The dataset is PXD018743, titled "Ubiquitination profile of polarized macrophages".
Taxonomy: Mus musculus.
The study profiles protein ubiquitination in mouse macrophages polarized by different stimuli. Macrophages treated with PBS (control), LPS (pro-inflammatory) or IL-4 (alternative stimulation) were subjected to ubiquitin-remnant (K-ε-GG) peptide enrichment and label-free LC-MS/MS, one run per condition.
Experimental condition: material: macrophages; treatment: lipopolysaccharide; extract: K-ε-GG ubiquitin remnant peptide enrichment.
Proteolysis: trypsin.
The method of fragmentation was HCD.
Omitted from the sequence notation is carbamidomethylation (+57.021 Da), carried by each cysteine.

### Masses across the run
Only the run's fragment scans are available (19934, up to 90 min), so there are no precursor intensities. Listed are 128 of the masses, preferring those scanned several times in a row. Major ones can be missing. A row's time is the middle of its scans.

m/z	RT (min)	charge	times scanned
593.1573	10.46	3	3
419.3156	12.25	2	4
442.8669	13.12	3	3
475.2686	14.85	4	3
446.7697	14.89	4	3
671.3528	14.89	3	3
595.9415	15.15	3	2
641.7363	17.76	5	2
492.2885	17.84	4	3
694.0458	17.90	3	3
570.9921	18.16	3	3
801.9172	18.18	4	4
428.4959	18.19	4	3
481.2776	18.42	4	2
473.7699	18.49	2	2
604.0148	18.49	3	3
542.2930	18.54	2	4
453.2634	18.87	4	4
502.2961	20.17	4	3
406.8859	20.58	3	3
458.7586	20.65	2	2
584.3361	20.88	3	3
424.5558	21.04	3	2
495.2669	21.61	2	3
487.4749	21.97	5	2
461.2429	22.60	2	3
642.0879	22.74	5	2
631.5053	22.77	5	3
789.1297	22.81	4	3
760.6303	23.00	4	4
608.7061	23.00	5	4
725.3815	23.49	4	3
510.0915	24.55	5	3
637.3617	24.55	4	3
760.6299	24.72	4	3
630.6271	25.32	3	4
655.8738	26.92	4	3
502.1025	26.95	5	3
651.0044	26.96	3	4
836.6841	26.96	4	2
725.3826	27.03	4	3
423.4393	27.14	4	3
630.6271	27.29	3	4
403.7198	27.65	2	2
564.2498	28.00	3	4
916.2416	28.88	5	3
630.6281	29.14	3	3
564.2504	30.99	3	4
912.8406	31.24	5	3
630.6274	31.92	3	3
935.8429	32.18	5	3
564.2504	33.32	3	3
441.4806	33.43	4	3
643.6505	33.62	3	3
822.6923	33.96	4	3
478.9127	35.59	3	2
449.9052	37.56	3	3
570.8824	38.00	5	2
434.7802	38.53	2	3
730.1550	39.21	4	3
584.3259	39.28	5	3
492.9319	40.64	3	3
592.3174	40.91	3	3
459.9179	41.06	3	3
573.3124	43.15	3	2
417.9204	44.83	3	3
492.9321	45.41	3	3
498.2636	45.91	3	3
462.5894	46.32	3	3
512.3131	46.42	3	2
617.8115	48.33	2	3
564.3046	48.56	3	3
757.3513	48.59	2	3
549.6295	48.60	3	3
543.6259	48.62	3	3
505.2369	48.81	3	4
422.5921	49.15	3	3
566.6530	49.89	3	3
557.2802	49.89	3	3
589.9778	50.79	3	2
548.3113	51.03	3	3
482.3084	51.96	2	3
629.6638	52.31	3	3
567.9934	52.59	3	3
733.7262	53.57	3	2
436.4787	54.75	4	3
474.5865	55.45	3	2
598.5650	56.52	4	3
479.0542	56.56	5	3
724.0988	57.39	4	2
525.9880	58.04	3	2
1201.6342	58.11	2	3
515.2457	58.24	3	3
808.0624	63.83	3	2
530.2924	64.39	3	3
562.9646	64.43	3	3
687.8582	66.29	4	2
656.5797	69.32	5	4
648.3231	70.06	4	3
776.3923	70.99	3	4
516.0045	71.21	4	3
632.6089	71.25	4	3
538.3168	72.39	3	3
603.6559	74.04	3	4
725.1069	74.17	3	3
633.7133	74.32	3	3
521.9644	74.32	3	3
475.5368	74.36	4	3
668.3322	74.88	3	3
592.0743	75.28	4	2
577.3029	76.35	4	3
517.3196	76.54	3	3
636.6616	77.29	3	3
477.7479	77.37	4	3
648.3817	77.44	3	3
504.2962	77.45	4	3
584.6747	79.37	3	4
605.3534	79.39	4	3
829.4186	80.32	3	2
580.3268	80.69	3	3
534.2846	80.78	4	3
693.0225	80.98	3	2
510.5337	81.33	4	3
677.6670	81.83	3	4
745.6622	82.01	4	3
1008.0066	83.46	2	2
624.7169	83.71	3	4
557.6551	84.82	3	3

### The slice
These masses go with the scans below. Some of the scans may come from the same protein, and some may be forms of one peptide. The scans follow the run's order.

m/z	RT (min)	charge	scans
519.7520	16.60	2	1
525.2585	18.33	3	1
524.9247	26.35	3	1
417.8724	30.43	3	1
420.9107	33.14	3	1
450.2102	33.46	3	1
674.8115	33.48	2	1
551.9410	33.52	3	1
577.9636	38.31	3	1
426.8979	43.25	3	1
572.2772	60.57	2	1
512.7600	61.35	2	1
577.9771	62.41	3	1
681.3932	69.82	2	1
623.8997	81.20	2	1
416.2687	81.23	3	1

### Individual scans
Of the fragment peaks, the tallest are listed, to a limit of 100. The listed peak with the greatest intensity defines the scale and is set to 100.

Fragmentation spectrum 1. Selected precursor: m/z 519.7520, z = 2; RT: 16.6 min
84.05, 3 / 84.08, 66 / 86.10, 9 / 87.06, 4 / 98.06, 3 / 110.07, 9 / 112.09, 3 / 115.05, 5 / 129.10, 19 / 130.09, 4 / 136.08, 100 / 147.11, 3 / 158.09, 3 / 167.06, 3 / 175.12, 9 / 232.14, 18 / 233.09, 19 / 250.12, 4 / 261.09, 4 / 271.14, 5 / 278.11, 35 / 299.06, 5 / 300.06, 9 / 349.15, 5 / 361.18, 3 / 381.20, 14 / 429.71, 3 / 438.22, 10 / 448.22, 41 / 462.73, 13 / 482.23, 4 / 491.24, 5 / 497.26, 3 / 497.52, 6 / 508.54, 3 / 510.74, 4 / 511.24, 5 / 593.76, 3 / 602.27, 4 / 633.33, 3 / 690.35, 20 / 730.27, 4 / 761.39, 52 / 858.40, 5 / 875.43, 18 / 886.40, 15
Candidate peptides:
- YNAK[+114.0429]SEGR | 99%
Peak assignments: imm(Y) 136.08, y6 761.39, y4 448.22, b2 278.11, y5 690.35, y2 232.14, y7 875.43, y6(2+) 381.20, y7(2+) 438.22, y1 175.12, y7-17 858.40, b3 349.15, p-17(2+) 511.24, imm(N) 87.06, b2-17 261.09, a2 250.12, y3 361.18, y1-17 158.09, y7-17(2+) 429.71, imm(R-17) 112.09, imm(E-18) 84.05

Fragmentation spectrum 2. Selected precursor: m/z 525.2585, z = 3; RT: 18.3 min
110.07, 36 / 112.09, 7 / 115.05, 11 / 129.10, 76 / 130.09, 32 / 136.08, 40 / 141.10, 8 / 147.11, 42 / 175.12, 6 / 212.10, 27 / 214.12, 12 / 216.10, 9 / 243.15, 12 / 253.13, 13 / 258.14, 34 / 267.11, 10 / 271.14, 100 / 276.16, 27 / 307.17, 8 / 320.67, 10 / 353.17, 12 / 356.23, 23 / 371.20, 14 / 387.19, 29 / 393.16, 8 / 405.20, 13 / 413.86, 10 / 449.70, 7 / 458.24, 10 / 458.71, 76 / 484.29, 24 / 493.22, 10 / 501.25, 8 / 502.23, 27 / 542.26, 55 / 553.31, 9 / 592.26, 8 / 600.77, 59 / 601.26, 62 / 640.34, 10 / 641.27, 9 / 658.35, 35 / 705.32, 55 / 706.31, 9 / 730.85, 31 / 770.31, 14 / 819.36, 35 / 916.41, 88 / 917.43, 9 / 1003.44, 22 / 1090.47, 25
Candidate peptides:
- IK[+114.0429]QSSPNYHEEK | 99%
Peak assignments: y7 916.41, y1-18 129.10, y7(2+) 458.71, y10-17(2+) 601.26, y10-18(2+) 600.77, y4 542.26, y5 705.32, y1 147.11, imm(Y) 136.08, imm(H) 110.07, b5 658.35, y6 819.36, y2-18 258.14, y1-17 130.09, y11(2+) 730.85, y3-18 387.19, y2 276.16, y8(2+) 502.23, internal-PN 212.10, y9 1090.47, b3 484.29, b2 356.23, y8 1003.44, internal-K[+114.0429]Q 371.20, internal-PNYHEE 770.31, y3 405.20, y5(2+) 353.17, b5-18 640.34, internal-HE 267.11, b5-18(2+) 320.67, y8-18(2+) 493.22, internal-K[+114.0429]QS 458.24, internal-PNYHE 641.27, b4-18 553.31, internal-QS 216.10, y7-18(2+) 449.70

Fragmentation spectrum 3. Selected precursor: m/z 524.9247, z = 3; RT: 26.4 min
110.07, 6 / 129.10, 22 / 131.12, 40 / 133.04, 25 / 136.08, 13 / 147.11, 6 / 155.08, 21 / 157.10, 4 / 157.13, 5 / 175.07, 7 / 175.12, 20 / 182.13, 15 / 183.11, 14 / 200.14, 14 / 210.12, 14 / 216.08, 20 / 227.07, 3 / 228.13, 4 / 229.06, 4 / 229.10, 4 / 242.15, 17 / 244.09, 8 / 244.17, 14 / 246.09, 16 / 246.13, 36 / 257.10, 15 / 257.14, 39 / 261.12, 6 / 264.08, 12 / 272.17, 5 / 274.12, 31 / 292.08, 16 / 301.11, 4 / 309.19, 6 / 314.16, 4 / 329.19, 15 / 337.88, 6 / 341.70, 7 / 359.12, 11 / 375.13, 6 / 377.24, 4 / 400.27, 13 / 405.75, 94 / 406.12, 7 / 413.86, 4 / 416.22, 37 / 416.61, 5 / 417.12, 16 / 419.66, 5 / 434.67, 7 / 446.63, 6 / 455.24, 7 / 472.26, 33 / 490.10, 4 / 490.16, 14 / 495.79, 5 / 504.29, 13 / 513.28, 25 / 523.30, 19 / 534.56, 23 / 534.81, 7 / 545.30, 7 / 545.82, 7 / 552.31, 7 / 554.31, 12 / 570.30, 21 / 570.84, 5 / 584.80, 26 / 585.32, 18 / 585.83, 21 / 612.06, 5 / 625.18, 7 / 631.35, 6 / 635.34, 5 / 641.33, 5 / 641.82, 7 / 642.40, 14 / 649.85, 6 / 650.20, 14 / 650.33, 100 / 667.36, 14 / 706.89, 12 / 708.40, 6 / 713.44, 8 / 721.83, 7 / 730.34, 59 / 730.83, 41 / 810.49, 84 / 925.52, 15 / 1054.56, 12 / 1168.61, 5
Candidate peptides:
- ICMNEDPAK[+114.0429]RPK | 99%
Peak assignments: y10(2+) 650.33, y6(2+) 405.75, y6 810.49, y11(2+) 730.34, a2 246.13, b2 274.12, y9(2+) 584.80, imm(C(cam)) 133.04, y1-18 129.10, y7 925.52, y2 244.17, internal-MNED 490.16, y4 642.40, y3 400.27, y8 1054.56, internal-NED 359.12, y5 713.44, internal-CMN 406.12, y11-17(2+) 721.83, y1 147.11, internal-MNE 375.13, y9 1168.61

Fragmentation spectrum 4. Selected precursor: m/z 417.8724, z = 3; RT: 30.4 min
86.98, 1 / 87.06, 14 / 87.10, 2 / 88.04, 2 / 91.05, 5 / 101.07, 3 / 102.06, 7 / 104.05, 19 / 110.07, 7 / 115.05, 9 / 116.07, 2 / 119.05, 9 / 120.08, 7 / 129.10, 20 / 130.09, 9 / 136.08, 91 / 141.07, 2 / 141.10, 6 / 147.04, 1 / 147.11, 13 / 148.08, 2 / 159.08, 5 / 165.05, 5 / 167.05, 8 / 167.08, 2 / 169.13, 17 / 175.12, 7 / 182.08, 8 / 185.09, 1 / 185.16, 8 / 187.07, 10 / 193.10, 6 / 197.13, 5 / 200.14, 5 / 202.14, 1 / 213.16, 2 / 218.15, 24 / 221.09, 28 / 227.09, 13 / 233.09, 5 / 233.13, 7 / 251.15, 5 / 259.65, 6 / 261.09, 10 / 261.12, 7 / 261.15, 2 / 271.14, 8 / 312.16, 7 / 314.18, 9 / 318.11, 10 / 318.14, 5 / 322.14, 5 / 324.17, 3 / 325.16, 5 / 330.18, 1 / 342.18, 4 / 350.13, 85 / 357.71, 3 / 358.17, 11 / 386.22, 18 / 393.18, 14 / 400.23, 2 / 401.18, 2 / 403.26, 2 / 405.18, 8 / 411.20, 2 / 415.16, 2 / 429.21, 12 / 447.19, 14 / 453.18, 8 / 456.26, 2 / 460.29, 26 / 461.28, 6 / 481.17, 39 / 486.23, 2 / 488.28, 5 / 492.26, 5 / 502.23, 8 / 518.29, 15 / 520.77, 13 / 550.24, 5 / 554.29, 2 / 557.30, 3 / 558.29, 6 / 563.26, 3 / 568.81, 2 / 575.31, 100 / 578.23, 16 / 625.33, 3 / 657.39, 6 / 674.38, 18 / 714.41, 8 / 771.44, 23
Candidate peptides:
- YGEMPVDK[+114.0429]AK | 99%
Peak assignments: y4 575.31, imm(Y) 136.08, b3 350.13, b4 481.17, b2 221.09, y3 460.29, y2 218.15, y6 771.44, y1-18 129.10, imm(M) 104.05, y6(2+) 386.22, y5 674.38, internal-PV-28 169.13, b5 578.23, y1 147.11, internal-DK[+114.0429]A 429.21, internal-DK[+114.0429] 358.17, internal-GEM 318.11, internal-GE 187.07, internal-EM 261.09, internal-K[+114.0429]A 314.18, y1-17 130.09, a4 453.18, internal-PVD 312.16, imm(E) 102.06, y4-17 558.29, a2 193.10, a3 322.14, internal-PV 197.13, a5 550.24, internal-GE-28 159.08, internal-EM-28 233.09, y2-18 200.14, y4-18 557.30, internal-PVDK[+114.0429]A 625.33, internal-PVDK[+114.0429] 554.29, imm(D) 88.04, internal-DK[+114.0429]-28 330.18

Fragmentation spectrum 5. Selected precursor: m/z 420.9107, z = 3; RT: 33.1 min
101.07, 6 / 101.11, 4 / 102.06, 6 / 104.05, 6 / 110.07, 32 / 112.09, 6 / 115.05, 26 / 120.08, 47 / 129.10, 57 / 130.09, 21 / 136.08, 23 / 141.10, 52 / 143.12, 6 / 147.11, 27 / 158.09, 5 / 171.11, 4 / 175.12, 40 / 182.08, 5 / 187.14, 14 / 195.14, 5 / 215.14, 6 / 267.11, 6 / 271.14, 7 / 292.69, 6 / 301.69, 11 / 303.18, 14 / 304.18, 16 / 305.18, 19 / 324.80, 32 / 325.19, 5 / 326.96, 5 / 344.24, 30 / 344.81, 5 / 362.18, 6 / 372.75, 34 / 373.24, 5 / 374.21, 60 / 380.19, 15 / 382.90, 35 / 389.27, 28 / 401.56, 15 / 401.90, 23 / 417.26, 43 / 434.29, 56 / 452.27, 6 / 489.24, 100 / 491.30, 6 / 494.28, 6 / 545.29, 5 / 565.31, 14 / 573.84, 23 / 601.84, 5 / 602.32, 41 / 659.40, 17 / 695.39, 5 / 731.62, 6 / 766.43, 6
Candidate peptides:
- RFIK[+114.0429]LDAQR | 99%
Peak assignments: y4 489.24, y3 374.21, imm(F) 120.08, b3 417.26, y5 602.32, y1 175.12, a3 389.27, b4 659.40, b2 304.18, y2 303.18, imm(R-17) 112.09, imm(Q) 101.07, y1-17 158.09

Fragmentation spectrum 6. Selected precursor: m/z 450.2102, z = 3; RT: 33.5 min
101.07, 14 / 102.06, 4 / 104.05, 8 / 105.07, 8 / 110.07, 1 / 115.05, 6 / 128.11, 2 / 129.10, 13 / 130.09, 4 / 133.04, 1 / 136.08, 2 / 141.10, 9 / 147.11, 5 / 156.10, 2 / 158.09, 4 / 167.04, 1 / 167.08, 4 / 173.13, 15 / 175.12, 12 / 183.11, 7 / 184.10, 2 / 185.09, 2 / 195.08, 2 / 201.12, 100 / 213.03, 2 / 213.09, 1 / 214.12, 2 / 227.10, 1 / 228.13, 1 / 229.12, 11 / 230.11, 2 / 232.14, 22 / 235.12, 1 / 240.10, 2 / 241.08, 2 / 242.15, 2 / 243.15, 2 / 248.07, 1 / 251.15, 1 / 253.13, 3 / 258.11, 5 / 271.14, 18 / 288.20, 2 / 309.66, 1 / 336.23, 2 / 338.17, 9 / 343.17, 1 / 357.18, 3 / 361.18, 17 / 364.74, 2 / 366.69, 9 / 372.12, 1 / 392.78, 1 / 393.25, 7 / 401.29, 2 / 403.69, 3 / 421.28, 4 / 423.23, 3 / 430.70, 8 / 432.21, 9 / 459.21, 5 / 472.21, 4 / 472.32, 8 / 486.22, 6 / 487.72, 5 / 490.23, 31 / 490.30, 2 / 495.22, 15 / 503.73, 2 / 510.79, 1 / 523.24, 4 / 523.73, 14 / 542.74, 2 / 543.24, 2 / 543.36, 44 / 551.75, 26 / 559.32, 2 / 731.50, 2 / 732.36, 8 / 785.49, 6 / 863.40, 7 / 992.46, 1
Candidate peptides:
- DLQEMK[+114.0429]EEGR | 99%
Peak assignments: a2 201.12, y4 490.23, y8-18(2+) 551.75, y2 232.14, y3 361.18, imm(Q) 101.07, y1 175.12, b2 229.12, y5(2+) 366.69, y6(2+) 432.21, y5 732.36, imm(M) 104.05, y6 863.40, b4 486.22, y7-18(2+) 487.72, internal-QE 258.11, imm(E) 102.06, y4-18 472.21, y1-17 158.09, b3 357.18, internal-LQ 242.15, internal-QE-28 230.11, internal-QE-18 240.10, y3-18 343.17

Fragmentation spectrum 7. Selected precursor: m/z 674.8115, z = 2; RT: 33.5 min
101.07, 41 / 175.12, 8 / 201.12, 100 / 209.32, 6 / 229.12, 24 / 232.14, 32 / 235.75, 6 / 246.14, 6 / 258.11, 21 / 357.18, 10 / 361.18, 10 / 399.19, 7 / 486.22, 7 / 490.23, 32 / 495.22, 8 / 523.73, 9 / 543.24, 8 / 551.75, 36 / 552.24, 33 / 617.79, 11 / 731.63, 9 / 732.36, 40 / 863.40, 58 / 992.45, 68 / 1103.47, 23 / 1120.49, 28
Same neutral mass as scan 6, at another charge and at about the same time. Recurring here: scan 6's b3, b4, y1, y2, y3, y4, y5 and y6.
Candidate peptides:
- DLQEMK[+114.0429]EEGR | 99%
Peak assignments: a2 201.12, y7 992.45, y6 863.40, imm(Q) 101.07, y5 732.36, y8-18(2+) 551.75, y8-17(2+) 552.24, y2 232.14, y4 490.23, y8 1120.49, b2 229.12, y8-17 1103.47, internal-QE 258.11, b3 357.18, y3 361.18, y1 175.12, b4 486.22

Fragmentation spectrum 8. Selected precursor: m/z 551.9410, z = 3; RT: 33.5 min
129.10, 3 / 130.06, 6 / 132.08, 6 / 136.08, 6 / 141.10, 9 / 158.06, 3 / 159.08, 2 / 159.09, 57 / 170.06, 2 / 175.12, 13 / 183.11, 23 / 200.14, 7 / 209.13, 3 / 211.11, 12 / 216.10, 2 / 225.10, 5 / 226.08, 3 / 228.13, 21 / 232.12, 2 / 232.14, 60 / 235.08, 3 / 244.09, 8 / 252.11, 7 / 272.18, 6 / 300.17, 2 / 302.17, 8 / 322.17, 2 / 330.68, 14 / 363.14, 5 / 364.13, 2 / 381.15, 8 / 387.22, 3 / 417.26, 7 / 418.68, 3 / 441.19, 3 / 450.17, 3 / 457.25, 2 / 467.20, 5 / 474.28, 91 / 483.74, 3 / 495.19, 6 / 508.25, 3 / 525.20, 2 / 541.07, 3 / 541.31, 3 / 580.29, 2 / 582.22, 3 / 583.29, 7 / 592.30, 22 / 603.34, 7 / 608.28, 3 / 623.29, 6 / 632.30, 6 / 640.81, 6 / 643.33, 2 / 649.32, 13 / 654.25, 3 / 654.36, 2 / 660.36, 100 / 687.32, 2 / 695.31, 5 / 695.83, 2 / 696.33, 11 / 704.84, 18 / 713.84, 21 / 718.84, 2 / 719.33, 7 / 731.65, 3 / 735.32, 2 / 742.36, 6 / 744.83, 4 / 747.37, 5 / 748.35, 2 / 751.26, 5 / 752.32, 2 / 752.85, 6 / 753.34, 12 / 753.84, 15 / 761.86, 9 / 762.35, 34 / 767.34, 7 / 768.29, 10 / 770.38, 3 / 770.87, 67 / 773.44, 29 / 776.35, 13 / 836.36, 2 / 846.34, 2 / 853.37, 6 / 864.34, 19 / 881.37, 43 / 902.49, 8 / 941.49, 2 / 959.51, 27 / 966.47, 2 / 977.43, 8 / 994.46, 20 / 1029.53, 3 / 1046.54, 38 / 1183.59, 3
Candidate peptides:
- LNENHSGELWK[+114.0429]GR | 99%
Peak assignments: y4 660.36, y3 474.28, y12(2+) 770.87, y2 232.14, imm(W) 159.09, b8 881.37, y8 1046.54, y12-17(2+) 762.35, y5 773.44, y7 959.51, y9(2+) 592.30, y11(2+) 713.84, b2 228.13, b9 994.46, b8-17 864.34, y11-18(2+) 704.84, y4(2+) 330.68, y10(2+) 649.32, y1 175.12, b2-17 211.11, y12-18(2+) 761.86, b9-17 977.43, internal-NE 244.09, internal-ENH 381.15, y6 902.49, internal-NH 252.11, a2 200.14, y9-18(2+) 583.29, y10-17(2+) 640.81, internal-LW-28 272.18, internal-NENH 495.19, b6 695.31, internal-ENH-18 363.14, internal-HS 225.10, y5(2+) 387.22, b5 608.28, b8(2+) 441.19, y9 1183.59, internal-NE-18 226.08, a5 580.29, y4-17 643.33, y7-18 941.49, internal-LW 300.17, internal-NE-28 216.10, y3-17 457.25, y4-17(2+) 322.17

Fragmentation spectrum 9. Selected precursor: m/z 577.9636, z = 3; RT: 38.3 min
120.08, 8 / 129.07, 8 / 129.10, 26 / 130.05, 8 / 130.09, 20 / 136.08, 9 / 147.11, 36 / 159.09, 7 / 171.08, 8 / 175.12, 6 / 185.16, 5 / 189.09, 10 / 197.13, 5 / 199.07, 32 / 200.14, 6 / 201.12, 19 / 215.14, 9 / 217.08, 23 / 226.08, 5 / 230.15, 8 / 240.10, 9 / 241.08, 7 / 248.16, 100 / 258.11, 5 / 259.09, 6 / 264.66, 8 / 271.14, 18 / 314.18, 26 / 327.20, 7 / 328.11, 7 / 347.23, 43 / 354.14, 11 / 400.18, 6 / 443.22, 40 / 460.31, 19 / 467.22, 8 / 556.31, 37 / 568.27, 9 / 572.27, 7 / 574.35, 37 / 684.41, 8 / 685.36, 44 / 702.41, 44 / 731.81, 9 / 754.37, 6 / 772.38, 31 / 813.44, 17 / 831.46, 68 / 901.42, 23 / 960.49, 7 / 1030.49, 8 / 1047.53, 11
Candidate peptides:
- AK[+114.0429]EIESEEQNLVTK | 99%
Peak assignments: y2 248.16, y7 831.46, y6 702.41, y3 347.23, b3 443.22, y5 574.35, b4 556.31, y1 147.11, internal-ES-18 199.07, b6 772.38, b2 314.18, y1-18 129.10, b7 901.42, internal-ES 217.08, y1-17 130.09, y4 460.31, internal-VT 201.12, y7-18 813.44, y9 1047.53, internal-ES-28 189.09, internal-EQ-18 240.10, y2-18 230.15, internal-EE-18 241.08, y8 960.49, internal-NLV 327.20, b6-18 754.37, internal-EE 259.09, internal-EQ 258.11

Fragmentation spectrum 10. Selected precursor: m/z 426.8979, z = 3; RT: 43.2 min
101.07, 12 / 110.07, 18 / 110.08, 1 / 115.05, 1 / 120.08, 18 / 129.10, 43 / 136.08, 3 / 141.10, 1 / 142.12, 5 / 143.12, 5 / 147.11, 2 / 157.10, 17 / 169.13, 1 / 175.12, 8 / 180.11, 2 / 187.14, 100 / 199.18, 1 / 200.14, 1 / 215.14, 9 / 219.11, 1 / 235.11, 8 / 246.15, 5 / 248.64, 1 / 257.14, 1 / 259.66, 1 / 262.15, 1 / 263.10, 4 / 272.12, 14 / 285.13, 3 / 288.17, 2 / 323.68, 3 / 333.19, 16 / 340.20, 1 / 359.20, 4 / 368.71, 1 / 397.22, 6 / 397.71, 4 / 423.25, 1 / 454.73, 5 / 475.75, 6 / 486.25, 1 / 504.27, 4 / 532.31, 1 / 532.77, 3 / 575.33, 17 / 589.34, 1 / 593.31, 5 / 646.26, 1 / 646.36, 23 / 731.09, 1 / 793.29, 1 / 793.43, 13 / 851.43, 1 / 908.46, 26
Candidate peptides:
- TIGVDFAK[+114.0429]SAR | 99%
Peak assignments: a2 187.14, internal-GV-28 129.10, y7 908.46, y5 646.36, imm(F) 120.08, y4 575.33, internal-GV 157.10, y3 333.19, internal-GVD 272.12, y6 793.43, b2 215.14, internal-DF-28 235.11, y1 175.12, y6(2+) 397.22, y7(2+) 454.73, y2 246.15, internal-DF 263.10, y8(2+) 504.27, y5(2+) 323.68, y9(2+) 532.77, y4(2+) 288.17, internal-FA 219.11, b5 486.25

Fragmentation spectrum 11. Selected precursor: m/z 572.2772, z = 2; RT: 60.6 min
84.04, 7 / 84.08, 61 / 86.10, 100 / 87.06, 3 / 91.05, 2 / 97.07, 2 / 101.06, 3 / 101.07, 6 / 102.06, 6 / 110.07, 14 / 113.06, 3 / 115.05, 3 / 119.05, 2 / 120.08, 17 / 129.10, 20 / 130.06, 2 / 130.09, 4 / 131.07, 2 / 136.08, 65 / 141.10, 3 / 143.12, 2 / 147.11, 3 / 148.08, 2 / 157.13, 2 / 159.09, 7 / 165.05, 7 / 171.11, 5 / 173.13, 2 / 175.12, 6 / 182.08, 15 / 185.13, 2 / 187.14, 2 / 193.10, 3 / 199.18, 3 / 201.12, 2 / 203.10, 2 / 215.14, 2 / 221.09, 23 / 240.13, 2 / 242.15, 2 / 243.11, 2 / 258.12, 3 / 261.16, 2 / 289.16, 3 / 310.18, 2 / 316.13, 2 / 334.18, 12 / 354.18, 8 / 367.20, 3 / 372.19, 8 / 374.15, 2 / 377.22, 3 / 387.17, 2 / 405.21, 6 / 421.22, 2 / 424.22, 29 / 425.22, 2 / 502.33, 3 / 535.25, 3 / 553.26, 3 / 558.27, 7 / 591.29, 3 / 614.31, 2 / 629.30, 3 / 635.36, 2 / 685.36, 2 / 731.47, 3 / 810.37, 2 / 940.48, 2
Candidate peptides:
- YGLAWEK[+114.0429]Y | 99%
Peak assignments: imm(L/I) 86.10, imm(Y) 136.08, y2 424.22, b2 221.09, y1 182.08, b3 334.18, internal-EK[+114.0429] 372.19, internal-EK[+114.0429]-18 354.18, internal-WEK[+114.0429] 558.27, imm(E-18) 84.04, imm(W) 159.09, b4 405.21, imm(E) 102.06, internal-GL 171.11, y3-18 535.25, a4 377.22, internal-AWEK[+114.0429] 629.30, b5 591.29, y3 553.26, internal-AW 258.12, a2 193.10, internal-GL-28 143.12, internal-GLA 242.15, internal-WE 316.13, y5 810.37, internal-LA 185.13, internal-LA-28 157.13, internal-AWE 387.17

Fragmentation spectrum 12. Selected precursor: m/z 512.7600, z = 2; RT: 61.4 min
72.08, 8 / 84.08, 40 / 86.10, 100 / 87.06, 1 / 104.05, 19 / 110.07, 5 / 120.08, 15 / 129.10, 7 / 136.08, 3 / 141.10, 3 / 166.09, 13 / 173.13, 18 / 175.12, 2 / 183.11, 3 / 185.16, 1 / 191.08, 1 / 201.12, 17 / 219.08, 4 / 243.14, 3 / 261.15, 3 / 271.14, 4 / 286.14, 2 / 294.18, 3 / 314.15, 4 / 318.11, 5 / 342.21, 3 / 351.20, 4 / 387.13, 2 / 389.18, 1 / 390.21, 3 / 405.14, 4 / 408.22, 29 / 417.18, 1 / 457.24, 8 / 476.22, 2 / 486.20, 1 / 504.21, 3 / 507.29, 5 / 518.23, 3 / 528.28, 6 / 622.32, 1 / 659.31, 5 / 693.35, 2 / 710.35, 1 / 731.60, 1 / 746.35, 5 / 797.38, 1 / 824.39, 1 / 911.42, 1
Candidate peptides:
- ISMADVK[+114.0429]F | 99%
Peak assignments: imm(L/I) 86.10, y2 408.22, imm(M) 104.05, a2 173.13, b2 201.12, imm(F) 120.08, y1 166.09, imm(V) 72.08, internal-DVK[+114.0429] 457.24, internal-ADVK[+114.0429] 528.28, internal-MAD 318.11, y3 507.29, internal-SMAD 405.14, b3-18 314.15, internal-SM 219.08, internal-VK[+114.0429] 342.21, b5 518.23, b2-18 183.11, y2-18 390.21, internal-ADV 286.14, y5 693.35, y7 911.42, y6 824.39, y4 622.32, internal-SM-28 191.08, internal-MADV 417.18

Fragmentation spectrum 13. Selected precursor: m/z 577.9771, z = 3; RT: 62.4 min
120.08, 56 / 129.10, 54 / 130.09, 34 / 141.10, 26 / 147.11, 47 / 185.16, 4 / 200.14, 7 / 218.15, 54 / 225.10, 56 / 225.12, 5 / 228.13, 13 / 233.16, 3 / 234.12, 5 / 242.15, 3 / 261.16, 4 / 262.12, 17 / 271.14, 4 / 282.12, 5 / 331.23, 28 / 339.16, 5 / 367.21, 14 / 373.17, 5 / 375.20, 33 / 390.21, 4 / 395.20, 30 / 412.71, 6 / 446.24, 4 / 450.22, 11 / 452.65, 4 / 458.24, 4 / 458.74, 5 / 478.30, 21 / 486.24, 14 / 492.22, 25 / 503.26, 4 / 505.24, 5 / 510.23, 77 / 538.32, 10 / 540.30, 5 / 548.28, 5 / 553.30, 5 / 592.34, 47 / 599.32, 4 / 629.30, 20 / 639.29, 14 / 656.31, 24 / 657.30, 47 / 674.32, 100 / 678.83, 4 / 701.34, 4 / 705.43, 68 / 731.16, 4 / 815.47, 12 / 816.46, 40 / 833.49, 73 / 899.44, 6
Candidate peptides:
- HSGIDFK[+114.0429]QLNFLAK | 99%
Peak assignments: b5 510.23, y7 833.49, y6 705.43, imm(F) 120.08, b2 225.10, y1-18 129.10, y2 218.15, y1 147.11, b6 657.30, y5 592.34, y7-17 816.46, y1-17 130.09, internal-LNF 375.20, b4 395.20, y3 331.23, b5-18 492.22, y4 478.30, a6 629.30, internal-NF 262.12, a4 367.21, b6-18 639.29, internal-LN 228.13, b7(2+) 450.22, y8(2+) 538.32, y2-18 200.14, b7 899.44, internal-NF-28 234.12, b3 282.12, internal-SGID 373.17, b8-18(2+) 505.24, internal-QLNF 503.26, internal-NFLA 446.24, b11(2+) 701.34, internal-FK[+114.0429] 390.21, internal-FL 261.16, internal-FL-28 233.16, internal-QL 242.15

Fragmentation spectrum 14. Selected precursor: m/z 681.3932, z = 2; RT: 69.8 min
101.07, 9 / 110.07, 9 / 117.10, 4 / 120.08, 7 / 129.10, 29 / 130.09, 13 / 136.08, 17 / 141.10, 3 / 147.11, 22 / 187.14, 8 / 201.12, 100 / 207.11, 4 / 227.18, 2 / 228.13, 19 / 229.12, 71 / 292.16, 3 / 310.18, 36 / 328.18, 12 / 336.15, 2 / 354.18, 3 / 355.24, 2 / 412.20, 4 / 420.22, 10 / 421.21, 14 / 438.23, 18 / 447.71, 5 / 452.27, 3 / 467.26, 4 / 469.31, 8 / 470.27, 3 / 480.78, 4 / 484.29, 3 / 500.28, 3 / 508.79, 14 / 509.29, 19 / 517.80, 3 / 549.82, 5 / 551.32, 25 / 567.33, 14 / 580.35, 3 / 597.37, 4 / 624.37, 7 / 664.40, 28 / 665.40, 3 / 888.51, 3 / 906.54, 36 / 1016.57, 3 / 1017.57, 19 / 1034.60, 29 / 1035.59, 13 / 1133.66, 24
Candidate peptides:
- DIVQK[+114.0429]LLQYK | 99%
Peak assignments: a2 201.12, b2 229.12, y6 906.54, y2 310.18, y7 1034.60, y1-18 129.10, y5 664.40, y4 551.32, y8 1133.66, y1 147.11, y7-17(2+) 509.29, y7-17 1017.57, internal-VQ 228.13, y3 438.23, imm(Y) 136.08, y3-17 421.21, y8(2+) 567.33, b8-17 1035.59, y1-17 130.09, b3 328.18, y3-18 420.22, imm(Q) 101.07, internal-K[+114.0429]LL 469.31, internal-QK[+114.0429]LL 597.37, y7(2+) 517.80, internal-QK[+114.0429]L 484.29, y2-18 292.16, internal-LL 227.18

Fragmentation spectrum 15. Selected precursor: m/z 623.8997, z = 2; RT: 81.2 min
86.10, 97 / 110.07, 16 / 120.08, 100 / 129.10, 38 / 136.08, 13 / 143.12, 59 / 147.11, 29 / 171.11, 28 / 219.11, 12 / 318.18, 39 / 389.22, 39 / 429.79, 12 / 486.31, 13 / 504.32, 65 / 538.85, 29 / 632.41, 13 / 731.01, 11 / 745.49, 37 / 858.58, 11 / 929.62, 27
Candidate peptides:
- GIFAIIKPFLK | 99%
Peak assignments: imm(F) 120.08, imm(L/I) 86.10, y4 504.32, a2 143.12, b4 389.22, b3 318.18, y1-18 129.10, y6 745.49, y1 147.11, y9(2+) 538.85, b2 171.11, y8 929.62, y5 632.41, y4-18 486.31, internal-FA 219.11, y7(2+) 429.79, y7 858.58

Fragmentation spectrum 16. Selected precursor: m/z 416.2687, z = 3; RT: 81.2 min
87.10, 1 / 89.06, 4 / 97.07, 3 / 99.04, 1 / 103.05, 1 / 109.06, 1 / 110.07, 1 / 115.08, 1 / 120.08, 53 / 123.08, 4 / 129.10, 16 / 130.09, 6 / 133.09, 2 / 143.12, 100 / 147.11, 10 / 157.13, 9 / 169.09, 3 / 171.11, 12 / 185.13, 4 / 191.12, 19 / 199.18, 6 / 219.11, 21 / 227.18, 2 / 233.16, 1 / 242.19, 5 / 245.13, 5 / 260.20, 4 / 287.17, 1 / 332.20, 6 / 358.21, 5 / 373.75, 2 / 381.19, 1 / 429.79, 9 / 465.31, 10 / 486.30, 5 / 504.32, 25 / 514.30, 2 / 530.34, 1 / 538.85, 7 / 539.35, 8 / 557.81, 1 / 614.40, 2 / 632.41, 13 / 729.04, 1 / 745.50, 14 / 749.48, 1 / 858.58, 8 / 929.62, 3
The same neutral mass as scan 15, at another charge and at about the same time. Shared peaks include that scan's y1, y4, y5, y6, y7, y7(2+), y8 and y9(2+).
Candidate peptides:
- GIFAIIKPFLK | 99%
Peak assignments: a2 143.12, imm(F) 120.08, y4 504.32, internal-FA 219.11, internal-FA-28 191.12, y1-18 129.10, y6 745.50, y5 632.41, b2 171.11, y1 147.11, y8(2+) 465.31, internal-AI-28 157.13, y7(2+) 429.79, y9(2+)+i 539.35, y7 858.58, y9(2+) 538.85, internal-IFA 332.20, y1-17 130.09, internal-II-28 199.18, internal-PF 245.13, internal-PFL 358.21, y2-18 242.19, y4-18 486.30, y2 260.20, internal-AI 185.13, y8 929.62, internal-II 227.18

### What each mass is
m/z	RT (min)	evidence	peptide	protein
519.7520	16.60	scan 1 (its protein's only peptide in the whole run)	YNAK[+114.0429]SEGR	Iars1 (rests on one peptide)
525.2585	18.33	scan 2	IK[+114.0429]QSSPNYHEEK	Ell2
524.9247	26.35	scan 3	ICMNEDPAK[+114.0429]RPK	Ilk
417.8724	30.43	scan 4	YGEMPVDK[+114.0429]AK	Ilk
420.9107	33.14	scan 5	RFIK[+114.0429]LDAQR	Ell2
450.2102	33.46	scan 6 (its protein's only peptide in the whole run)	DLQEMK[+114.0429]EEGR	Slc2a1 (rests on one peptide)
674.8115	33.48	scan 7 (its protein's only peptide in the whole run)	DLQEMK[+114.0429]EEGR	Slc2a1 (rests on one peptide)
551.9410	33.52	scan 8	LNENHSGELWK[+114.0429]GR	Ilk
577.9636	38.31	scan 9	AK[+114.0429]EIESEEQNLVTK	Lbr
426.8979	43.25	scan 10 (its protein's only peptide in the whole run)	TIGVDFAK[+114.0429]SAR	Rbm5 (rests on one peptide)
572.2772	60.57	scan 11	YGLAWEK[+114.0429]Y	Lbr
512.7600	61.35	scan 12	ISMADVK[+114.0429]F	Ilk
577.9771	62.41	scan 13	HSGIDFK[+114.0429]QLNFLAK	Ilk
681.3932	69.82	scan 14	DIVQK[+114.0429]LLQYK	Ilk
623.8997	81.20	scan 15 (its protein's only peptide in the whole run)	GIFAIIKPFLK	Ttpal (rests on one peptide)
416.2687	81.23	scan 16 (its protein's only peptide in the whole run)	GIFAIIKPFLK	Ttpal (rests on one peptide)

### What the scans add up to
- Scans 2 and 5: 2 peptides of RNA polymerase II elongation factor ELL2 (Ell2, Q3UKU1). These scans cover residues 567-575 and 599-610 of its 639 residues.
- Scans 3, 4, 8, 12, 13 and 14: 6 peptides of Scaffold protein ILK (Ilk, O55222). These scans cover residues 81-90, 132-141, 185-211, 335-342 and 427-438 of its 452 residues.
- Scans 9 and 11: 2 peptides of Delta(14)-sterol reductase LBR (Lbr, Q3U9G9). These scans cover residues 187-200 and 606-613 of its 626 residues.